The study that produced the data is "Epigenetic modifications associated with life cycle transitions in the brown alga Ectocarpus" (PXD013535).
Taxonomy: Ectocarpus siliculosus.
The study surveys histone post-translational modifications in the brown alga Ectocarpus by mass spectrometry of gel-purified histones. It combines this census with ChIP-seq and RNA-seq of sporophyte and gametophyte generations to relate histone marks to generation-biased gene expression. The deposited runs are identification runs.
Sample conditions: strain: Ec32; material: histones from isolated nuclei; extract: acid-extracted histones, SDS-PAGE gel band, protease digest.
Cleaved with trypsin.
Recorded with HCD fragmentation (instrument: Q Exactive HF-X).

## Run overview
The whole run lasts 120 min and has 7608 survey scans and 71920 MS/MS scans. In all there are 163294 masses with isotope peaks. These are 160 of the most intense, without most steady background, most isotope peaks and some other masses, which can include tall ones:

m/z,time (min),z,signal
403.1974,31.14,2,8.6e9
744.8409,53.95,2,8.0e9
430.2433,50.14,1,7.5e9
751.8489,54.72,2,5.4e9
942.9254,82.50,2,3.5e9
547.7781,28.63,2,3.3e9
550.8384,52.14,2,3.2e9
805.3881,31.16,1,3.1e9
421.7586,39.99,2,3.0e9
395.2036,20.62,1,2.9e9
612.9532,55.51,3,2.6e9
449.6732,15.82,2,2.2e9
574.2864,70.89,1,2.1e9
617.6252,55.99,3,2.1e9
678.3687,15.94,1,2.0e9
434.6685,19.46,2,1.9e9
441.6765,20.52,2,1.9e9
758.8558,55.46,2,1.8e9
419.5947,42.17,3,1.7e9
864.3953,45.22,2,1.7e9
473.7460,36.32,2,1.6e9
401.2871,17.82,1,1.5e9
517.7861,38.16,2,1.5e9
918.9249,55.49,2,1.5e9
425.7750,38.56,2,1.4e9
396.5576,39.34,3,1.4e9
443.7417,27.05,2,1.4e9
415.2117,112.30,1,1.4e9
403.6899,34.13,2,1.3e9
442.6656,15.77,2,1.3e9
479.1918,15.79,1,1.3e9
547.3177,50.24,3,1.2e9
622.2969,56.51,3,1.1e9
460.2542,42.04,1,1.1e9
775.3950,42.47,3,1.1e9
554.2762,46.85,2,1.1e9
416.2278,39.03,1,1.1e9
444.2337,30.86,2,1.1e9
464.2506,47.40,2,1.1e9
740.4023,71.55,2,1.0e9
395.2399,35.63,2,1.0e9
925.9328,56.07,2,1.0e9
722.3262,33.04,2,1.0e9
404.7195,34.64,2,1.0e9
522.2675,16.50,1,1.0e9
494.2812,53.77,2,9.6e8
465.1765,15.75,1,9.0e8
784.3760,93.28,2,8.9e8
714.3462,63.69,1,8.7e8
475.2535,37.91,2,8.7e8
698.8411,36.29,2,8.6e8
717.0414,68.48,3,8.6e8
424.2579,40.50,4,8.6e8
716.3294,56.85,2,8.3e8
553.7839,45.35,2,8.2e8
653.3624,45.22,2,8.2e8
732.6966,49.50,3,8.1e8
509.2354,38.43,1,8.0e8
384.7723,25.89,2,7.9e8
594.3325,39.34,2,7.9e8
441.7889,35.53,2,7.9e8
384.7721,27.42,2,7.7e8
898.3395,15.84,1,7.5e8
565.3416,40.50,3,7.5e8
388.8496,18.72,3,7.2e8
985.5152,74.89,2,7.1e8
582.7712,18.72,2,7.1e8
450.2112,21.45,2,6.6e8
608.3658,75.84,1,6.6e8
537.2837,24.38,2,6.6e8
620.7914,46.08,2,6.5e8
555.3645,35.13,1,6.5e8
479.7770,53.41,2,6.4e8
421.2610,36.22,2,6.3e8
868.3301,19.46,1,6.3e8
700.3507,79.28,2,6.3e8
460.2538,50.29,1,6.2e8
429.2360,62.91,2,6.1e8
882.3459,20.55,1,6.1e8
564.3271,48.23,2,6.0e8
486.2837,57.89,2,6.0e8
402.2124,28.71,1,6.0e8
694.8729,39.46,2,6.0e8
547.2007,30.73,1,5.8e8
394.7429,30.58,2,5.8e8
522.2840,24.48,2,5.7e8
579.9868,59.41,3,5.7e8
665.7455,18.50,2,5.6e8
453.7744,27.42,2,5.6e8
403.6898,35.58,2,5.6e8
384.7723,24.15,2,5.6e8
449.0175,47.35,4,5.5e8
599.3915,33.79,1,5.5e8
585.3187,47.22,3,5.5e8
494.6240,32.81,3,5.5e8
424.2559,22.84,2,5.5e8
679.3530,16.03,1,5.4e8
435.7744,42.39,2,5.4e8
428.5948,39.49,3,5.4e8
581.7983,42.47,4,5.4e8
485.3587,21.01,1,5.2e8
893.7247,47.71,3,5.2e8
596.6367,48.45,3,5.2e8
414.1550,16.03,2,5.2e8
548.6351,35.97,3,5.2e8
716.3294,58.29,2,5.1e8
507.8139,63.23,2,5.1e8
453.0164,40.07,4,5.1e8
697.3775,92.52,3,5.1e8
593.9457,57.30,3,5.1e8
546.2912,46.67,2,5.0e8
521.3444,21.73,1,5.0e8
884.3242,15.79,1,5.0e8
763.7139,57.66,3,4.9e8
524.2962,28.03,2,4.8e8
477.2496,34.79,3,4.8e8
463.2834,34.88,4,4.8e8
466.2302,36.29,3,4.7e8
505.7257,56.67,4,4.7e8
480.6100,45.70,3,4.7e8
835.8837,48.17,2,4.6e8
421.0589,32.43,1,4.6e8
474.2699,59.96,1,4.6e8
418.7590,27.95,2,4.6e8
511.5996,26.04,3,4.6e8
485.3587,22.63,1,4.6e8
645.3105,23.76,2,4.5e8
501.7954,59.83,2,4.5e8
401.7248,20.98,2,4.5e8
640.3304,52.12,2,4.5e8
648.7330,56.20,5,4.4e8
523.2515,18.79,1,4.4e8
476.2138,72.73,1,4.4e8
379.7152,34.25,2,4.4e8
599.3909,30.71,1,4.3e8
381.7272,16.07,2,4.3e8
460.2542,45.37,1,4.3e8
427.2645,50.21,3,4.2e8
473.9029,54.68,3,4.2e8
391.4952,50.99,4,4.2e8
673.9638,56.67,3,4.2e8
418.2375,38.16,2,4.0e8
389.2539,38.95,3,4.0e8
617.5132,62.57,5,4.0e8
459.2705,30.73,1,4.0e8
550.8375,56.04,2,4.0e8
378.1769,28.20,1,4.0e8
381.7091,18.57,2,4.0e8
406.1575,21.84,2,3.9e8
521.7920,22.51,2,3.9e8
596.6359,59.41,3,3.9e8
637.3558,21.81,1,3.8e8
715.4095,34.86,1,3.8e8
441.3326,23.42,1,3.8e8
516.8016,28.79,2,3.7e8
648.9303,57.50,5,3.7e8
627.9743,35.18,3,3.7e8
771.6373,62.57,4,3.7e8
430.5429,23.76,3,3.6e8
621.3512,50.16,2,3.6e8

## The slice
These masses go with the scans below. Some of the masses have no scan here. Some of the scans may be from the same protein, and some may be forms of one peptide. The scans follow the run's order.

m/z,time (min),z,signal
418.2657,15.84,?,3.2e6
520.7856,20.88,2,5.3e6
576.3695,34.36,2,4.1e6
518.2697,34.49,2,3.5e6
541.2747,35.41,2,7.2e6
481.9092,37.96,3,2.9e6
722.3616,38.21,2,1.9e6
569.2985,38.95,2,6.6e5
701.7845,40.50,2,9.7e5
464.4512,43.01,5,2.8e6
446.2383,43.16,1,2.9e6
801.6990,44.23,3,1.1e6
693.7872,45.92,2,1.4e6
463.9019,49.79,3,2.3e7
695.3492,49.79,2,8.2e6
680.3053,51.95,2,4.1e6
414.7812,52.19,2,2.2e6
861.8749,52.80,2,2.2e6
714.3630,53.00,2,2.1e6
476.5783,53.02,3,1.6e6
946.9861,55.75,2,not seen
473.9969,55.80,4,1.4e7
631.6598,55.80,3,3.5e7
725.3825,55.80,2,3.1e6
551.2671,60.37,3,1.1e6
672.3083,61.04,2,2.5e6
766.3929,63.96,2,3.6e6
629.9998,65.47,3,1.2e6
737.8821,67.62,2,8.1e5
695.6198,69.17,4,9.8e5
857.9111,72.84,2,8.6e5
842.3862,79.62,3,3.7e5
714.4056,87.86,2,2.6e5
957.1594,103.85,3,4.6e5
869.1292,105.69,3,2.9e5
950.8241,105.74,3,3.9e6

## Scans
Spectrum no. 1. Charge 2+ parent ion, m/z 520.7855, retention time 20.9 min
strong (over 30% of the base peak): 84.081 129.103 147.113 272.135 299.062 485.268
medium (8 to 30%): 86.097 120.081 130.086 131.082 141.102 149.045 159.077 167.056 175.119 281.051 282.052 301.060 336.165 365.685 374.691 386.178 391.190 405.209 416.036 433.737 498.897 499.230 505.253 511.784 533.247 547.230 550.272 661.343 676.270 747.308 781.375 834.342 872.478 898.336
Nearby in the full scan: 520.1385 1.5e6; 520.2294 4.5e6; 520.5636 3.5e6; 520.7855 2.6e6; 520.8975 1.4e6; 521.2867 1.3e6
Peptide: APGHRDFIK
Chance of being right: 0.99
Ions assigned: 84.08 imm. K-NH3, 86.10 imm. L/I, 120.08 imm. F, 129.10 y1-H2O, 130.09 y1-NH3, 141.10 a2, 147.11 y1, 391.19 b7^2, 485.27 y8^2, 511.78 precursor-H2O^2, 781.38 b7, 872.48 y7

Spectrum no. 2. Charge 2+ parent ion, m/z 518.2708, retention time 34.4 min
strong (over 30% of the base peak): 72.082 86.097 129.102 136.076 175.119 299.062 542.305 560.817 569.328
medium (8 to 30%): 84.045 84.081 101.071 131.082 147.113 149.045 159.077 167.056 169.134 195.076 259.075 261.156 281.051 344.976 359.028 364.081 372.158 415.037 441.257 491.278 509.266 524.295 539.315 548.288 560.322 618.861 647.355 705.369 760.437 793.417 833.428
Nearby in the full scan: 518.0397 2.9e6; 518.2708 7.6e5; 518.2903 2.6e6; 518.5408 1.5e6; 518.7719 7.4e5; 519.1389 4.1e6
Peptide: QM[Oxidation]IVC[Propionamide]INK
Chance of being right: 0.75
Ions assigned: 72.08 imm. V, 84.05 imm. Q-NH3, 84.08 imm. K-NH3, 86.10 imm. L/I, 101.07 a1, 129.10 y1-H2O, 147.11 y1, 259.08 b2-NH3, 261.16 y2, 372.16 b3-NH3, 509.27 precursor-H2O^2, 548.29 y4, 647.36 y5, 760.44 y6

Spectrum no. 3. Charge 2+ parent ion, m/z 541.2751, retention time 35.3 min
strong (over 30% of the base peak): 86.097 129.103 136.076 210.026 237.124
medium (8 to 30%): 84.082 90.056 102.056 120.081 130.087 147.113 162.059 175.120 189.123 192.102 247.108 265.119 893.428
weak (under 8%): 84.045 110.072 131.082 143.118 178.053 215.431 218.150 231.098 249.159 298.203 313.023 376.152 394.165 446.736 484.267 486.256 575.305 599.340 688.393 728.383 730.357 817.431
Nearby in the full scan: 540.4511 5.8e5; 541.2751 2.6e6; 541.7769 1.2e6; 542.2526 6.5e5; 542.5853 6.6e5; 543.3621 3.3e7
Peptide: YTEIKEEVA
Chance of being right: 0.99
Ions assigned: 84.05 imm. E-H2O, 84.08 imm. K-NH3, 86.10 imm. L/I, 90.06 y1, 102.06 imm. E, 136.08 imm. Y, 189.12 y2, 231.10 internal TE, 237.12 a2, 247.11 b2-H2O, 265.12 b2, 376.15 b3-H2O, 394.17 b3, 486.26 internal KEEV, 575.31 y5, 688.39 y6, 817.43 y7, 893.43 b7

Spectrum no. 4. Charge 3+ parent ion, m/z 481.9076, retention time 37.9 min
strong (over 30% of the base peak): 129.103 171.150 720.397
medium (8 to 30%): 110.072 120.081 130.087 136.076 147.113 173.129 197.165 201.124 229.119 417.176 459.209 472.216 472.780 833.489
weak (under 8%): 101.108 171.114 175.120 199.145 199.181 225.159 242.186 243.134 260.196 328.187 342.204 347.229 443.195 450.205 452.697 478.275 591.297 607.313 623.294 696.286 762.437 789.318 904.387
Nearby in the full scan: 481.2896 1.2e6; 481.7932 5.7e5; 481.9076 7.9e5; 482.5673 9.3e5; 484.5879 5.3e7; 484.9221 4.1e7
Peptide: VVDLIAHM[Oxidation]AKEDS
Chance of being right: 0.90
Ions assigned: 101.11 imm. K, 110.07 imm. H, 171.15 a2, 199.15 b2, 417.18 y7^2, 452.70 y8^2, 591.30 y11-CH4SO^2, 623.29 y11^2, 696.29 y6, 904.39 y8

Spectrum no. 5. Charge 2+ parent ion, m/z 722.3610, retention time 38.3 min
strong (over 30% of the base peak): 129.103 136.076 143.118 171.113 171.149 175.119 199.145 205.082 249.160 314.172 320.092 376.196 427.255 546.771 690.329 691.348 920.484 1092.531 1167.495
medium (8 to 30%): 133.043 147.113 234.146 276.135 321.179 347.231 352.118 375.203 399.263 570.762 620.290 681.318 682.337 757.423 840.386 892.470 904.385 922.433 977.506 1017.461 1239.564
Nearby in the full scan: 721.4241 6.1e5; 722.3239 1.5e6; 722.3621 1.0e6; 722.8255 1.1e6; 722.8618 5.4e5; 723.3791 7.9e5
Peptide: VVDLIAHM[Oxidation]AKEDS
Chance of being right: 0.90
Ions assigned: 171.15 a2, 199.15 b2, 314.17 b3, 399.26 a4, 427.26 b4, 840.39 y8-CH4SO, 904.39 y8, 1017.46 y9

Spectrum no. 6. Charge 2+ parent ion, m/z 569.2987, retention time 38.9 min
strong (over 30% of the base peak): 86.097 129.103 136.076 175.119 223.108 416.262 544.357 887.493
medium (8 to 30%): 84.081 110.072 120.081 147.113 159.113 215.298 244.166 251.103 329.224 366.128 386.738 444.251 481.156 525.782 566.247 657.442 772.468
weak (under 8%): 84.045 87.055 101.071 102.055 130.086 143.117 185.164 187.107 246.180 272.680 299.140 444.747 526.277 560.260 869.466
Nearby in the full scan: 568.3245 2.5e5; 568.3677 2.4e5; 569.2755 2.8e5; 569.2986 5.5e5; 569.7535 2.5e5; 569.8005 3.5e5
Peptide: SYDDIKGAIR
Chance of being right: 0.99
Ions assigned: 84.08 imm. K-NH3, 86.10 imm. L/I, 136.08 imm. Y, 175.12 y1, 223.11 a2, 251.10 b2, 272.68 y5^2, 329.22 y6^2, 366.13 b3, 386.74 y7^2, 416.26 y4, 444.25 y8^2, 481.16 b4, 525.78 y9^2, 544.36 y5, 657.44 y6, 772.47 y7, 887.49 y8

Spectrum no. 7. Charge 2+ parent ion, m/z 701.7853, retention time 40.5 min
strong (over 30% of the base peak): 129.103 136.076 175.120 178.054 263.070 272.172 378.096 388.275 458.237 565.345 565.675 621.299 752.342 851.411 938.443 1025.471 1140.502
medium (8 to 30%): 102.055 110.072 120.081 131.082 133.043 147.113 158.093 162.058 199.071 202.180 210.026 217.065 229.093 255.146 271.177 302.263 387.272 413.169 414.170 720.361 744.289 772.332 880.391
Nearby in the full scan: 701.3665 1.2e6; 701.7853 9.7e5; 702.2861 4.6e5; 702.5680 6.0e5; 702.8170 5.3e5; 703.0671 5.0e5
Peptide: M[Oxidation]DDSSVMYGEPR
Chance of being right: 0.99
Ions assigned: 102.06 imm. E, 136.08 imm. Y, 158.09 y1-NH3, 175.12 y1, 199.07 b2-CH4SO, 255.15 y2-NH3, 263.07 b2, 272.17 y2, 378.10 b3, 458.24 y4, 621.30 y5, 752.34 y6, 851.41 y7, 938.44 y8, 1025.47 y9, 1140.50 y10

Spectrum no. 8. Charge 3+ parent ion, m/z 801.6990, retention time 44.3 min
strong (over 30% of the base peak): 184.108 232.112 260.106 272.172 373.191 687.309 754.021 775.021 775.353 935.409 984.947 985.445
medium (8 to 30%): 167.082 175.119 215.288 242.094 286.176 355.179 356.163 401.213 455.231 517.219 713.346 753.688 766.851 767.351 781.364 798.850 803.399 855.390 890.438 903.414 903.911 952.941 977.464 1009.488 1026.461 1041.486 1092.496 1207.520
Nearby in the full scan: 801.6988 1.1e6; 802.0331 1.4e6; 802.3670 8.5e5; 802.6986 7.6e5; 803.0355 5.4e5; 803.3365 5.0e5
Peptide: QMIVC[Carbamidomethyl]INK[Methyl]MDDSSVM[Oxidation]YGEPR
Chance of being right: 0.65
Other contenders: QMIVC[Carbamidomethyl]INK[Methyl]M[Oxidation]DDSSVMYGEPR - 0.20
The site of the modification is ambiguous.
Ions assigned for the leading candidate: 175.12 y1, 232.11 a2, 242.09 b2-H2O, 260.11 b2, 272.17 y2, 355.18 b3-H2O, 356.16 b3-NH3, 373.19 b3, 401.21 y3, 455.23 b4-NH3, 803.40 y7-CH4SO, 890.44 y8-CH4SO, 977.46 y9-CH4SO, 1092.50 y10-CH4SO, 1207.52 y11-CH4SO

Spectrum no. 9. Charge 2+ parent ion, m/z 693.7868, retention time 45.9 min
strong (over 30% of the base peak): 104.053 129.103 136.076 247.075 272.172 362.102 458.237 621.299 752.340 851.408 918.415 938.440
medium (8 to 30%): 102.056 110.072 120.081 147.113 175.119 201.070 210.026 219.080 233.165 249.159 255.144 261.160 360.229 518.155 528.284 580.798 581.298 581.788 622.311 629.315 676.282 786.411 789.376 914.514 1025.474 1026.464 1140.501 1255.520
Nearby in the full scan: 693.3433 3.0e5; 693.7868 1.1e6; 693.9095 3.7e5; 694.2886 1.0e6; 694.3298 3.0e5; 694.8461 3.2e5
Relative to scan 7, this peptide measures about 16.00 Da lighter. Shared peaks include scan 7's y2, y4, y5, y6, y7, y8, y9 and y10. Shifted by that mass: that scan's b2 to 247.08, b3 to 362.10.
Peptide: MDDSSVMYGEPR
Chance of being right: 0.99
Ions assigned: 102.06 imm. E, 104.05 imm. M, 136.08 imm. Y, 175.12 y1, 219.08 a2, 247.08 b2, 255.14 y2-NH3, 272.17 y2, 362.10 b3, 458.24 y4, 518.16 b5-H2O, 621.30 y5, 752.34 y6, 851.41 y7, 938.44 y8, 1025.47 y9, 1140.50 y10, 1255.52 y11

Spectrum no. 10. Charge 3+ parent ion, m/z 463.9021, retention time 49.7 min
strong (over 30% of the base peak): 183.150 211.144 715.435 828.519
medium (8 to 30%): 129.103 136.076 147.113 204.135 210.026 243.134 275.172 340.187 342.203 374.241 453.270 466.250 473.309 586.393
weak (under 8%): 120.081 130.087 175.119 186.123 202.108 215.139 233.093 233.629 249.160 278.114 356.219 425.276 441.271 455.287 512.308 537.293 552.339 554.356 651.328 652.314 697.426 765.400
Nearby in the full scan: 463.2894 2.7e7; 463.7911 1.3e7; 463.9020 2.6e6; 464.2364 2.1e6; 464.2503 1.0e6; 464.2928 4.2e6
Peptide: YNFTVIDAPGHR
Chance of being right: 0.90
Ions assigned: 120.08 imm. F, 136.08 imm. Y, 175.12 y1, 233.63 y4^2, 278.11 b2, 466.25 y4, 537.29 y5, 652.31 y6, 765.40 y7

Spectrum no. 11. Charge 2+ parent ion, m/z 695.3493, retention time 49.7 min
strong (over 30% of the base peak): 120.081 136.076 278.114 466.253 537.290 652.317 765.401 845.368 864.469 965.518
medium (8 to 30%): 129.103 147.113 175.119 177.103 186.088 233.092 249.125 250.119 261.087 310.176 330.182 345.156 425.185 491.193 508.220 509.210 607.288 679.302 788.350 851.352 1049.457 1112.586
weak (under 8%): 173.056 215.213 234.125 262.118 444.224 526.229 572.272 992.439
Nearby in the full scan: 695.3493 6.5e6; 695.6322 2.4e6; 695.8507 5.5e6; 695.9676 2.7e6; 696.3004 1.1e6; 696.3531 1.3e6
The same neutral mass as scan 10, at another charge and at about the same time. The peaks in common include scan 10's b2, y1, y4, y5, y6 and y7.
Peptide: YNFTVIDAPGHR
Chance of being right: 0.99
Ions assigned: 120.08 imm. F, 136.08 imm. Y, 175.12 y1, 234.13 internal NF-CO, 249.13 internal FT, 250.12 a2, 261.09 b2-NH3, 262.12 internal NF, 278.11 b2, 425.19 b3, 466.25 y4, 508.22 b4-H2O, 526.23 b4, 537.29 y5, 607.29 b5-H2O, 652.32 y6, 765.40 y7, 864.47 y8, 965.52 y9, 1112.59 y10

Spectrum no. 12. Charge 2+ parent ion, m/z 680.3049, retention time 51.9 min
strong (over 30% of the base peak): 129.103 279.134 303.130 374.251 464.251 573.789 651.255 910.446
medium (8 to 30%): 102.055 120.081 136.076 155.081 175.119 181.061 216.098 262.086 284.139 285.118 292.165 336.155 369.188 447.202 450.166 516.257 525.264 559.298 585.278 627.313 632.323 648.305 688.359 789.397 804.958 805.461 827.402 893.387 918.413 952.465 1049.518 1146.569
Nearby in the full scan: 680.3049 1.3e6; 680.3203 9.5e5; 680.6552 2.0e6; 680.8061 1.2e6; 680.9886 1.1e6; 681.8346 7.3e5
Peptide: STNM[Oxidation]PWYKGPY
Chance of being right: 0.99
Ions assigned: 136.08 imm. Y, 279.13 y2, 285.12 b3-H2O, 303.13 b3, 336.16 y3, 447.20 internal PWY, 450.17 b4, 464.25 y4, 627.31 y5, 632.32 internal PWYKG, 648.31 precursor-CH4SO^2, 910.45 y7

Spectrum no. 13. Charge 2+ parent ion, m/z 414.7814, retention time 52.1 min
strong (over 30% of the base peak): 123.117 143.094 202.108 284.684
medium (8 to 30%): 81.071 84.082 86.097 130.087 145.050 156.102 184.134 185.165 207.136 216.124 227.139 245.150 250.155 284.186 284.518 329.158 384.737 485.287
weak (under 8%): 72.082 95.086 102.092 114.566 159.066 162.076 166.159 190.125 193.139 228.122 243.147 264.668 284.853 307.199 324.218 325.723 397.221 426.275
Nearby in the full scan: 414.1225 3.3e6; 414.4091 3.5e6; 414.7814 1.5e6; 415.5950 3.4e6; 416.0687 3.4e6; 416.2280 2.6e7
Peptide: LVLIGSVK
Chance of being right: 0.50
Ions assigned: 72.08 imm. V, 84.08 imm. K-NH3, 86.10 imm. L/I, 130.09 y1-NH3, 185.17 a2

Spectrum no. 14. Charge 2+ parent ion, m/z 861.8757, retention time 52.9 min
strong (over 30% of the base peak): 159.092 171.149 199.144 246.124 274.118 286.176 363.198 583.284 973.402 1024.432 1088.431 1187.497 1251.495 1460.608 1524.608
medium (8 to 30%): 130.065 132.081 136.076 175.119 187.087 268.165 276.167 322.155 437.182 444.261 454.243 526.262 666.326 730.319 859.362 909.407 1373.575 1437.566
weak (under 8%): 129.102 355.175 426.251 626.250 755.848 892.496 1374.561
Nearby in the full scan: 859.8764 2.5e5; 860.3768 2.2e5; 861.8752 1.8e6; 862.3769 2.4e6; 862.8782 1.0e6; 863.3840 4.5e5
Peptide: VVSWYDNEM[Oxidation]GYSTR
Chance of being right: 0.99
Ions assigned: 136.08 imm. Y, 159.09 imm. W, 171.15 a2, 175.12 y1, 199.14 b2, 246.12 internal SW-CO, 268.17 b3-H2O, 274.12 internal SW, 276.17 y2, 286.18 b3, 363.20 y3, 437.18 internal SWY, 454.24 b4-H2O, 526.26 y4, 583.28 y5, 626.25 y10^2, 730.32 y6, 859.36 y7, 909.41 y8-CH4SO, 973.40 y8, 1024.43 y9-CH4SO, 1088.43 y9, 1187.50 y10-CH4SO, 1251.50 y10, 1373.58 y11-CH4SO, 1437.57 y11, 1460.61 y12-CH4SO, 1524.61 y12

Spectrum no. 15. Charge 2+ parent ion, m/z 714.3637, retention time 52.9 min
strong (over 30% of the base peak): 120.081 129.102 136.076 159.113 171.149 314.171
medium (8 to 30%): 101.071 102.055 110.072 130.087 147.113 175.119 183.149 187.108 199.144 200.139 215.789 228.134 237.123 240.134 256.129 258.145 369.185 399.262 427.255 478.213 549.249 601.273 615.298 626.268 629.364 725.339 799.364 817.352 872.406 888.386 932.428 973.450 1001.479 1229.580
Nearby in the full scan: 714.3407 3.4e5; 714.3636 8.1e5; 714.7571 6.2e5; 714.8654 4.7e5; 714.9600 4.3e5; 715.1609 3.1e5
Against scan 4, the neutral mass is about 15.99 Da lighter. Recurring here: scan 4's b2. Shifted by that mass, divided by the ion's charge: that scan's y8 to 888.39, y11^2 to 615.30.
Peptide: VVDLIAHMAKEDS
Chance of being right: 0.99
Ions assigned: 102.06 imm. E, 110.07 imm. H, 171.15 a2, 199.14 b2, 314.17 b3, 399.26 a4, 427.26 b4, 478.21 y4, 549.25 y5, 615.30 y11^2, 817.35 y7, 888.39 y8, 1001.48 y9, 1229.58 y11

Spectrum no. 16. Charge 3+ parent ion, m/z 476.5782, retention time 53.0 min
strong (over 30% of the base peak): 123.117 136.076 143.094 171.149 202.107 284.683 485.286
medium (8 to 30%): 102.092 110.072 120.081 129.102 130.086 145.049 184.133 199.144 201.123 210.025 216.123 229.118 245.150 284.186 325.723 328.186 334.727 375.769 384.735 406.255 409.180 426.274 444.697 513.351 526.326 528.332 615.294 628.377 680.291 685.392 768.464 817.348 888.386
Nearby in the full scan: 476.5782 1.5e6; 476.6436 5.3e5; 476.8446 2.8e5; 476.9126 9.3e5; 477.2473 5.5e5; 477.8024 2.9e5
Same neutral mass as scan 15, at another charge and at about the same time. Recurring here: that scan's b2, y7, y8 and y11^2.
Peptide: VVDLIAHMAKEDS
Chance of being right: 0.90
Ions assigned: 110.07 imm. H, 171.15 a2, 199.14 b2, 409.18 y7^2, 444.70 y8^2, 615.29 y11^2, 680.29 y6, 817.35 y7, 888.39 y8

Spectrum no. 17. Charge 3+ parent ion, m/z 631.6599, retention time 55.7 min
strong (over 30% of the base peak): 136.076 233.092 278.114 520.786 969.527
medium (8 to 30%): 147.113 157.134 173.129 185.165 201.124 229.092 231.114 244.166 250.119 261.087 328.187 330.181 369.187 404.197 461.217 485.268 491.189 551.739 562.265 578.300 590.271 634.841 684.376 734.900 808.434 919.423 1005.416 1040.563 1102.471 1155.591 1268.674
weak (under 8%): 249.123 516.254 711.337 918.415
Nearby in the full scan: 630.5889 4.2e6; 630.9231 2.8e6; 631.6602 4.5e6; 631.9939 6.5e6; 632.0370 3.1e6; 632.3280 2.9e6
Relative to scan 10, the neutral mass is about 503.27 Da heavier. The peaks in common include scan 10's b2. Moved by the same mass, divided by the ion's charge: that scan's y4 to 969.53 (y8 here), y4^2 to 485.27 (y8^2 here), y5 to 1040.56 (y9 here), y6 to 1155.59 (y10 here), y7 to 1268.67 (y11 here).
Peptide: YNFTVIDAPGHRDFIK
Chance of being right: 0.99
Ions assigned: 136.08 imm. Y, 147.11 y1, 173.13 internal TV-CO, 201.12 internal TV, 231.11 internal FT-H2O, 249.12 internal FT, 250.12 a2, 261.09 b2-NH3, 278.11 b2, 328.19 internal VID, 485.27 y8^2, 520.79 y9^2, 578.30 y10^2, 634.84 y11^2, 684.38 y12^2, 734.90 y13^2, 808.43 y14^2, 969.53 y8, 1040.56 y9, 1155.59 y10, 1268.67 y11

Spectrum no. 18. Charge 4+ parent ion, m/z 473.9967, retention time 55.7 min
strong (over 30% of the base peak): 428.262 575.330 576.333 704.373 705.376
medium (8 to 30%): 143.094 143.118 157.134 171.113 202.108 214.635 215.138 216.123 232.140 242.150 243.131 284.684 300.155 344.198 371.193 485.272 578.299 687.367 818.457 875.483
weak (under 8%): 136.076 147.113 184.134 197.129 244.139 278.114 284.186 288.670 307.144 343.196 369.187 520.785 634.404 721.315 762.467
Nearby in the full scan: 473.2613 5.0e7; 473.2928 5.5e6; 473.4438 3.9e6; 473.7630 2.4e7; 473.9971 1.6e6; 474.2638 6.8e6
Same neutral mass as scan 17, at another charge and at about the same time. Shared peaks include scan 17's b2, y1, y8^2, y9^2 and y10^2.
Peptide: YNFTVIDAPGHRDFIK
Chance of being right: 0.90
Ions assigned: 136.08 imm. Y, 147.11 y1, 278.11 b2, 485.27 y8^2, 520.79 y9^2, 578.30 y10^2

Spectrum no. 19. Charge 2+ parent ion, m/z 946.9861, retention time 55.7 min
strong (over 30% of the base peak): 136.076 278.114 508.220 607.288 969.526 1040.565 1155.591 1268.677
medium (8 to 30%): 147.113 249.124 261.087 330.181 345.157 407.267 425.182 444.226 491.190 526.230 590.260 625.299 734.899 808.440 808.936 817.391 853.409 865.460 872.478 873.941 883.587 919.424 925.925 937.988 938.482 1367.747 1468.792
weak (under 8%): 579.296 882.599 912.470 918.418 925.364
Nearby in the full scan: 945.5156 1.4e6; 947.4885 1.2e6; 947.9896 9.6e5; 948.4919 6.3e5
Same neutral mass as scan 17, at another charge and at about the same time. Recurring here: scan 17's b2, y1, y8, y9, y10, y11, y13^2 and y14^2.
Peptide: YNFTVIDAPGHRDFIK
Chance of being right: 0.99
Ions assigned: 136.08 imm. Y, 147.11 y1, 249.12 internal FT, 261.09 b2-NH3, 278.11 b2, 407.27 y3, 425.18 b3, 508.22 b4-H2O, 526.23 b4, 607.29 b5-H2O, 625.30 b5, 734.90 y13^2, 808.44 y14^2, 808.94 y14^2+i, 817.39 b14^2, 853.41 b7, 865.46 y15^2, 872.48 y7, 873.94 b15^2, 937.99 precursor-H2O^2, 938.48 precursor-NH3^2, 969.53 y8, 1040.57 y9, 1155.59 y10, 1268.68 y11, 1367.75 y12, 1468.79 y13

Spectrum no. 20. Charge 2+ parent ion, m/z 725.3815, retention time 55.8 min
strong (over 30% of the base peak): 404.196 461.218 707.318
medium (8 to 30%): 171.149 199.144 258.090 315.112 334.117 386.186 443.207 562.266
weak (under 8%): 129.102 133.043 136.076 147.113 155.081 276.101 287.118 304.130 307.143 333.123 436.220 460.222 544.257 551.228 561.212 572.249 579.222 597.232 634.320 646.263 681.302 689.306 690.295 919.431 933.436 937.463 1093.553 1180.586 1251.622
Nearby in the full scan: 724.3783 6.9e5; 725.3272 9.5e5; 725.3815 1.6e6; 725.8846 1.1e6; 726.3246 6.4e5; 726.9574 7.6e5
Peptide: VVASGVGEFEAGISK
Chance of being right: 0.85
Ions assigned: 129.10 y1-H2O, 147.11 y1, 171.15 a2, 199.14 b2, 937.46 y9, 1093.55 y11, 1180.59 y12, 1251.62 y13

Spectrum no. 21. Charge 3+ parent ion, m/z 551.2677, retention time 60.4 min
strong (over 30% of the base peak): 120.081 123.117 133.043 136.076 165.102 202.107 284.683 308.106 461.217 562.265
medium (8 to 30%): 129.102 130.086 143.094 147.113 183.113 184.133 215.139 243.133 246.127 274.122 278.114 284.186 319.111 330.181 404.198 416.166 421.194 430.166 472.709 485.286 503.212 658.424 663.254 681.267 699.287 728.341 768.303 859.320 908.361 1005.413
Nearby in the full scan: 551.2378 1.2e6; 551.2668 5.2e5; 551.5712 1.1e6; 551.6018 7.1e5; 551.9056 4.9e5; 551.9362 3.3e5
Peptide: YNFTVIDAPGHRDF
Chance of being right: 0.35
Ions assigned: 120.08 imm. F, 136.08 imm. Y, 278.11 b2, 728.34 y6

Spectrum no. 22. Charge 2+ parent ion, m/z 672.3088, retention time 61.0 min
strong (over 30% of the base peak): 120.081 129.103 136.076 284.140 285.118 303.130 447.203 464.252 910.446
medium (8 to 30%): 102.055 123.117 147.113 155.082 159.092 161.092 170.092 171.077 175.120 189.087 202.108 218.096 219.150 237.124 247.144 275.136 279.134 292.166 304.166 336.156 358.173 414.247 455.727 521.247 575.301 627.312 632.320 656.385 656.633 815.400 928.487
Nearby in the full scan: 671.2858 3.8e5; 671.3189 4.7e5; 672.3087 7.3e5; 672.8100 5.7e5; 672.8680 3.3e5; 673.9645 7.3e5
Relative to scan 12, this peptide measures about 15.99 Da lighter. The peaks in common include scan 12's b3, y2, y3, y4, y5 and y7.
Peptide: STNMPWYKGPY
Chance of being right: 0.99
Ions assigned: 136.08 imm. Y, 155.08 internal GP, 159.09 imm. W, 161.09 a2, 171.08 b2-H2O, 189.09 b2, 275.14 a3, 279.13 y2, 284.14 internal PW, 285.12 b3-H2O, 292.17 internal YK, 303.13 b3, 336.16 y3, 447.20 internal PWY, 455.73 y7^2, 464.25 y4, 521.25 y8^2, 575.30 internal PWYK, 627.31 y5, 632.32 internal PWYKG, 910.45 y7

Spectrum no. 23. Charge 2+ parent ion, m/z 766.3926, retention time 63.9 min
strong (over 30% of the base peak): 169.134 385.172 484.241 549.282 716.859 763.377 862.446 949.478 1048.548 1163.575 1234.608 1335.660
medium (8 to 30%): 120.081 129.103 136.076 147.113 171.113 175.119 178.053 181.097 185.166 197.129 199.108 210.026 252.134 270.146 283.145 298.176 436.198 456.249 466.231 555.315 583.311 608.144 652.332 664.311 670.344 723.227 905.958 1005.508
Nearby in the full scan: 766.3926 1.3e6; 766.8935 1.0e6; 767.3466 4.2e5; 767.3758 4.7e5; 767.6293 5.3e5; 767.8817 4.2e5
Peptide: VPTADVSVVDLTC[Carbamidomethyl]R
Chance of being right: 0.99
Ions assigned: 169.13 a2, 171.11 internal PT-CO, 175.12 y1, 181.10 internal PT-H2O, 197.13 b2, 199.11 internal PT, 252.13 internal PTA-H2O, 270.15 internal PTA, 298.18 b3, 385.17 internal PTAD, 436.20 y3, 456.25 a5, 466.23 b5-H2O, 484.24 b5, 549.28 y4, 555.32 a6, 583.31 b6, 652.33 b7-H2O, 664.31 y5, 670.34 b7, 716.86 y13^2, 763.38 y6, 862.45 y7, 949.48 y8, 1048.55 y9, 1163.58 y10, 1234.61 y11, 1335.66 y12

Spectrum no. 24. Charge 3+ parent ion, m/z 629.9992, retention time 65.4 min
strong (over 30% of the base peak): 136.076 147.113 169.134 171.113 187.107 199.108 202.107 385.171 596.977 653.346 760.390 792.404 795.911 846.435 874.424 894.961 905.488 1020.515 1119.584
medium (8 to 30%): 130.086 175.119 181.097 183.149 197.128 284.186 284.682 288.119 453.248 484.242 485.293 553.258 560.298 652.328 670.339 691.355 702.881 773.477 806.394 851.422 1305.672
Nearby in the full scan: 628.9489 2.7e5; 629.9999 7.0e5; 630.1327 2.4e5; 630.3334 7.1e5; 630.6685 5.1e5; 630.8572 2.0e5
Relative to scan 23, the neutral mass is about 356.21 Da heavier. Recurring here: scan 23's b2, b5 and b7. Moved by the same mass: that scan's y3 to 792.40 (y6 here), y4 to 905.49 (y7 here), y5 to 1020.52 (y8 here), y6 to 1119.58 (y9 here), y8 to 1305.67 (y11 here).
Peptide: VPTADVSVVDLTC[Carbamidomethyl]RLDK
Chance of being right: 0.99
Ions assigned: 130.09 y1-NH3, 147.11 y1, 169.13 a2, 171.11 internal PT-CO, 181.10 internal PT-H2O, 187.11 internal VS, 197.13 b2, 199.11 internal PT, 288.12 internal TAD, 385.17 internal PTAD, 453.25 y7^2, 484.24 b5, 560.30 y9^2, 596.98 y16^3, 652.33 b7-H2O, 653.35 y11^2, 670.34 b7, 691.36 y5, 702.88 y12^2, 760.39 y13^2, 792.40 y6, 795.91 y14^2, 846.44 y15^2, 894.96 y16^2, 905.49 y7, 1020.52 y8, 1119.58 y9, 1305.67 y11

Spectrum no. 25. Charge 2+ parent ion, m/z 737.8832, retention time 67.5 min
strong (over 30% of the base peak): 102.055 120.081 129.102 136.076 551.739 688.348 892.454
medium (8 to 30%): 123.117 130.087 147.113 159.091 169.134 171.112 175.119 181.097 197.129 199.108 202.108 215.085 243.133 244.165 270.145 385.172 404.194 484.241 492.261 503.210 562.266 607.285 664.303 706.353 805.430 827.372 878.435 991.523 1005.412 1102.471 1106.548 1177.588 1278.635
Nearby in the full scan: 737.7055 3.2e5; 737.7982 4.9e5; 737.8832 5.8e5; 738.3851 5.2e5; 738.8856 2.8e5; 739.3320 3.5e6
Against scan 23, this peptide measures about 57.02 Da lighter. The peaks in common include that scan's b2, b5 and y1. Moved by the same mass: scan 23's y4 to 492.26, y5 to 607.29, y6 to 706.35, y7 to 805.43, y8 to 892.45.
Peptide: VPTADVSVVDLTCR
Chance of being right: 0.99
Ions assigned: 169.13 a2, 175.12 y1, 197.13 b2, 270.15 internal PTA, 385.17 internal PTAD, 484.24 b5, 492.26 y4, 607.29 y5, 688.35 y13^2, 706.35 y6, 805.43 y7, 892.45 y8, 991.52 y9, 1106.55 y10, 1177.59 y11, 1278.64 y12

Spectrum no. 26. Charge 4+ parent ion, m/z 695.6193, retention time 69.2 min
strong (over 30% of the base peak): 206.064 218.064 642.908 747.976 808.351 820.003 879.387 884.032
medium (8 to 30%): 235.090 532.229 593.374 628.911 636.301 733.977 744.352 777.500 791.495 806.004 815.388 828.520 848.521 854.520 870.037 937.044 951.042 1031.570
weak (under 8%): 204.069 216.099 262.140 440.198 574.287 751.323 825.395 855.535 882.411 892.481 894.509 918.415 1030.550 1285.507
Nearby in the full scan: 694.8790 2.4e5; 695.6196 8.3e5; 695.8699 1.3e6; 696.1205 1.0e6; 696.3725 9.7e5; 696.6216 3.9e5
Peptide: KVGYKPAKIPFVPISGW[Dioxidation]AGDNM[Oxidation]IDK
Chance of being right: 0.35
Ions assigned: 262.14 y2, 440.20 y8^2, 636.30 y5, 744.35 y7-CH4SO, 751.32 y6, 808.35 y7, 815.39 y8-CH4SO, 854.52 b8-H2O, 879.39 y8, 951.04 b17^2

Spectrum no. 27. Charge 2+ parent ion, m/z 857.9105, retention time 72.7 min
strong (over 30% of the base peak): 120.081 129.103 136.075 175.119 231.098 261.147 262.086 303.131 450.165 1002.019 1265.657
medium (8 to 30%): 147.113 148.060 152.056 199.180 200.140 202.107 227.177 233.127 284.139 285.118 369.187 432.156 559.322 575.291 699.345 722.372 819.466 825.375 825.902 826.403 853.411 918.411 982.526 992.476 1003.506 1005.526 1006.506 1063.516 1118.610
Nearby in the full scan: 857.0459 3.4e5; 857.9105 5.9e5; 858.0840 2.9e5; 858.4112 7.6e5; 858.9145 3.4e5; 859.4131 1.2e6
Compared with scan 12, this peptide measures about 355.21 Da heavier. Shared peaks include scan 12's b3 and b4. Moved by the same mass: that scan's y4 to 819.47 (y7 here), y5 to 982.53 (y8 here), y7 to 1265.66 (y10 here).
Peptide: STNM[Oxidation]PWYKGPYLLE
Chance of being right: 0.90
Ions assigned: 136.08 imm. Y, 148.06 y1, 261.15 y2, 285.12 b3-H2O, 303.13 b3, 432.16 b4-H2O, 450.17 b4, 819.47 y7, 982.53 y8, 1265.66 y10

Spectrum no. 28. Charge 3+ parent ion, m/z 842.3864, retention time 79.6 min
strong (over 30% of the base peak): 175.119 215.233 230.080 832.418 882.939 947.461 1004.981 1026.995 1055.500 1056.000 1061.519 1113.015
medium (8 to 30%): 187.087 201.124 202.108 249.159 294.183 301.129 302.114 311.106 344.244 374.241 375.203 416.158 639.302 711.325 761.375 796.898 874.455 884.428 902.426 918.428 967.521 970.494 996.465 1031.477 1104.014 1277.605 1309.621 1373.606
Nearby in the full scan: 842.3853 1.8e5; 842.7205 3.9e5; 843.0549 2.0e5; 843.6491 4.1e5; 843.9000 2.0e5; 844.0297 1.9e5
Peptide: GGWDTDETAAEAAVREAYEEAGVK
Chance of being right: 0.90
Ions assigned: 301.13 b3, 302.11 internal WD, 374.24 y4, 416.16 b4, 761.38 y14^2, 796.90 y15^2, 832.42 y16^2, 882.94 y17^2, 947.46 y18^2, 996.47 y19-NH3^2, 1004.98 y19^2, 1055.50 y20^2, 1056.00 y20^2+i, 1104.01 y21-H2O^2, 1113.02 y21^2

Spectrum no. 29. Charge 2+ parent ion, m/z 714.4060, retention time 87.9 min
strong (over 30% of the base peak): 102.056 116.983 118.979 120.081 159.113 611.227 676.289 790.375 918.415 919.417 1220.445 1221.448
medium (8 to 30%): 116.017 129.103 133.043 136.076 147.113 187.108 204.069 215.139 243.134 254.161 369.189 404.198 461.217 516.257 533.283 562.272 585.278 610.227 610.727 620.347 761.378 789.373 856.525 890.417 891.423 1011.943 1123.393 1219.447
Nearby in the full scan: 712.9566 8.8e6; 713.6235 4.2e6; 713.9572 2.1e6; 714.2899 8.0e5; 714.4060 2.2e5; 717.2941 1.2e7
Peptide: AVQC[Carbamidomethyl]LDVLAAVLR
Chance of being right: 0.60
Ions assigned: 133.04 imm. C(cam), 620.35 y11-H2O^2, 856.53 y8

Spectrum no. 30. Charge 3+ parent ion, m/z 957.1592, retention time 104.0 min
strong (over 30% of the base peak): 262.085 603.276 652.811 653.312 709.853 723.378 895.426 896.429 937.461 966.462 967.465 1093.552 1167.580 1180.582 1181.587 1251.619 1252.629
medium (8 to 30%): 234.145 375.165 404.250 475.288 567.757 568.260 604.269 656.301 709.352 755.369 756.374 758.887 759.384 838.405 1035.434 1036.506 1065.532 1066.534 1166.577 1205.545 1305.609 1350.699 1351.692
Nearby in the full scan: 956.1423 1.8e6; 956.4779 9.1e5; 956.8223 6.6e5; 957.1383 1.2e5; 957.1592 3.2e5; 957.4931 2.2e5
Peptide: NM[Oxidation]ITGTSQADVAVLVVASGVGEFEAGISK via the M+3 peak
Chance of being right: 0.90
Ions assigned: 234.15 y2, 262.09 b2, 375.17 b3, 404.25 y4, 475.29 y5, 937.46 y9, 1035.43 b10, 1093.55 y11, 1180.58 y12, 1181.59 y12+i, 1205.55 b12, 1251.62 y13, 1252.63 y13+i, 1350.70 y14, 1351.69 y14+i

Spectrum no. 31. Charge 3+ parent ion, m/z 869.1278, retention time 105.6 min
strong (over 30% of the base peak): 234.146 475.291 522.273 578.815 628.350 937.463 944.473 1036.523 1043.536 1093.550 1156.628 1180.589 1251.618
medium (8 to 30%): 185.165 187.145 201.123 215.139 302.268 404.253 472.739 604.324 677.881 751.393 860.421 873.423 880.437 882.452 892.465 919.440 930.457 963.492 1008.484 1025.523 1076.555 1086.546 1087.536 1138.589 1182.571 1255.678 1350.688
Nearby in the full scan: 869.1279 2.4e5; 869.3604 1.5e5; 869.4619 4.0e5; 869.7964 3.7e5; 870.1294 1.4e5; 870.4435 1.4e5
Against scan 20, the neutral mass is about 1155.61 Da heavier. The peaks in common include that scan's y9, y11, y12 and y13.
Peptide: ITGTSQADVAVLVVASGVGEFEAGISK
Chance of being right: 0.99
Ions assigned: 187.15 a2, 201.12 internal IS, 215.14 b2, 234.15 y2, 404.25 y4, 475.29 y5, 604.32 y6, 751.39 y7, 873.42 b9, 880.44 y8, 919.44 y9-H2O, 937.46 y9, 944.47 b10, 1025.52 b11-H2O, 1036.52 y10, 1043.54 b11, 1093.55 y11, 1138.59 b12-H2O, 1156.63 b12, 1180.59 y12, 1251.62 y13, 1255.68 b13, 1350.69 y14

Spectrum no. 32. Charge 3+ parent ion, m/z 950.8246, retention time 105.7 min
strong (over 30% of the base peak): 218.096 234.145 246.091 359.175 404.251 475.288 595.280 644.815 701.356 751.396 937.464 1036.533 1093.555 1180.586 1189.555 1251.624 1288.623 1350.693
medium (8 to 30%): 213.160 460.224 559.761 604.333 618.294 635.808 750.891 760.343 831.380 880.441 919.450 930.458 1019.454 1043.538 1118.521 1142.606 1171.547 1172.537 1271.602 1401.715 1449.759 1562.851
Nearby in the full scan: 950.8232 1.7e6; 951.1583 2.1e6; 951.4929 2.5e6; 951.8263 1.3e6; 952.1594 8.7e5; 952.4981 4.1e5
Relative to scan 31, the neutral mass is about 245.09 Da heavier. The peaks in common include that scan's y7, y8, y9, y10, y11, y12, y13 and y14. Shifted by that mass: scan 31's b2 to 460.22 (b4 here), b9 to 1118.52 (b11 here), b10 to 1189.56 (b12 here), b11 to 1288.62 (b13 here), b12 to 1401.72 (b14 here).
Peptide: NMITGTSQADVAVLVVASGVGEFEAGISK
Chance of being right: 0.99
Ions assigned: 213.16 internal VL, 218.10 a2, 234.15 y2, 246.09 b2, 359.18 b3, 404.25 y4, 460.22 b4, 475.29 y5, 604.33 y6, 618.29 b6, 751.40 y7, 880.44 y8, 919.45 y9-H2O, 937.46 y9, 1019.45 b10, 1036.53 y10, 1093.56 y11, 1118.52 b11, 1171.55 b12-H2O, 1172.54 b12-NH3, 1180.59 y12, 1189.56 b12, 1251.62 y13, 1271.60 b13-NH3, 1288.62 b13, 1350.69 y14, 1401.72 b14, 1449.76 y15, 1562.85 y16

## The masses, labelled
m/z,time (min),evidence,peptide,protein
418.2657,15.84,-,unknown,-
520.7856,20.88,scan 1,APGHRDFIK,EEF1A2
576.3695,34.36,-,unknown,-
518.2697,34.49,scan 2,QM[Oxidation]IVC[Propionamide]INK (uncertain),"EEF1A2, if the peptide is right"
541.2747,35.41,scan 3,YTEIKEEVA,EEF1A2
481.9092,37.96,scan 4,VVDLIAHM[Oxidation]AKEDS,TPI/GAP
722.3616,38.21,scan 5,VVDLIAHM[Oxidation]AKEDS,TPI/GAP
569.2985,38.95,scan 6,SYDDIKGAIR,TPI/GAP
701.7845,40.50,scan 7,M[Oxidation]DDSSVMYGEPR,EEF1A2
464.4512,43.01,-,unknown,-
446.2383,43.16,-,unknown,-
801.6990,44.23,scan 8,QMIVC[Carbamidomethyl]INK[Methyl]MDDSSVM[Oxidation]YGEPR (site uncertain),EEF1A2
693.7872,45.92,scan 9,MDDSSVMYGEPR,EEF1A2
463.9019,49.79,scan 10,YNFTVIDAPGHR,EEF1A2
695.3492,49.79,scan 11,YNFTVIDAPGHR,EEF1A2
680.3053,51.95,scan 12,STNM[Oxidation]PWYKGPY,EEF1A2
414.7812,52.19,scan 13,LVLIGSVK (uncertain),"Nudix hydrolase domain-containing protein (D8LPS9), if the peptide is right"
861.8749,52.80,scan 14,VVSWYDNEM[Oxidation]GYSTR,TPI/GAP
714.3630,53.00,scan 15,VVDLIAHMAKEDS,TPI/GAP
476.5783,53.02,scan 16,VVDLIAHMAKEDS,TPI/GAP
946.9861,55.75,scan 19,YNFTVIDAPGHRDFIK,EEF1A2
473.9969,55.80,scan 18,YNFTVIDAPGHRDFIK,EEF1A2
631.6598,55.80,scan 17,YNFTVIDAPGHRDFIK,EEF1A2
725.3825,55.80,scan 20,VVASGVGEFEAGISK,EEF1A2
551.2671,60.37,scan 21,YNFTVIDAPGHRDF (only a guess),"EEF1A2, if the peptide is right"
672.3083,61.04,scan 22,STNMPWYKGPY,EEF1A2
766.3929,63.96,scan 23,VPTADVSVVDLTC[Carbamidomethyl]R,TPI/GAP
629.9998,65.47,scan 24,VPTADVSVVDLTC[Carbamidomethyl]RLDK,TPI/GAP
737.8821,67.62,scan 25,VPTADVSVVDLTCR,TPI/GAP
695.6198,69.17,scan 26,KVGYKPAKIPFVPISGW[Dioxidation]AGDNM[Oxidation]IDK (only a guess),"EEF1A2, if the peptide is right"
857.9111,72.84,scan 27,STNM[Oxidation]PWYKGPYLLE,EEF1A2
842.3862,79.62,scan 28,GGWDTDETAAEAAVREAYEEAGVK,Nudix hydrolase domain-containing protein (D8LPS9)
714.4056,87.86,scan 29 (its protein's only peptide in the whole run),AVQC[Carbamidomethyl]LDVLAAVLR (uncertain),"WLM domain-containing protein (D7FR84), if the peptide is right (rests on one peptide)"
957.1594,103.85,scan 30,NM[Oxidation]ITGTSQADVAVLVVASGVGEFEAGISK via the M+3 peak,EEF1A2
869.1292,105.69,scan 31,ITGTSQADVAVLVVASGVGEFEAGISK,EEF1A2
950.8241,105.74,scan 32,NMITGTSQADVAVLVVASGVGEFEAGISK,EEF1A2

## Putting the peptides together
- Scans 1, 3, 7, 8, 9, 10, 11, 12, 17, 18, 19, 20, 22, 27, 30, 31 and 32: 11 peptides of Elongation factor 1-alpha (EEF1A2, D7FZS6). These scans cover residues 85-129, 147-175 and 205-218 of its 440 residues. Scans 2, 21 and 26 may belong here too.
- Scans 4, 5, 6, 14, 15, 16, 23, 24 and 25: 5 peptides of glyceraldehyde-3-phosphate dehydrogenase (phosphorylating) (TPI/GAP, D7FP79). These scans cover residues 486-502, 505-514 and 561-587 of its 587 residues.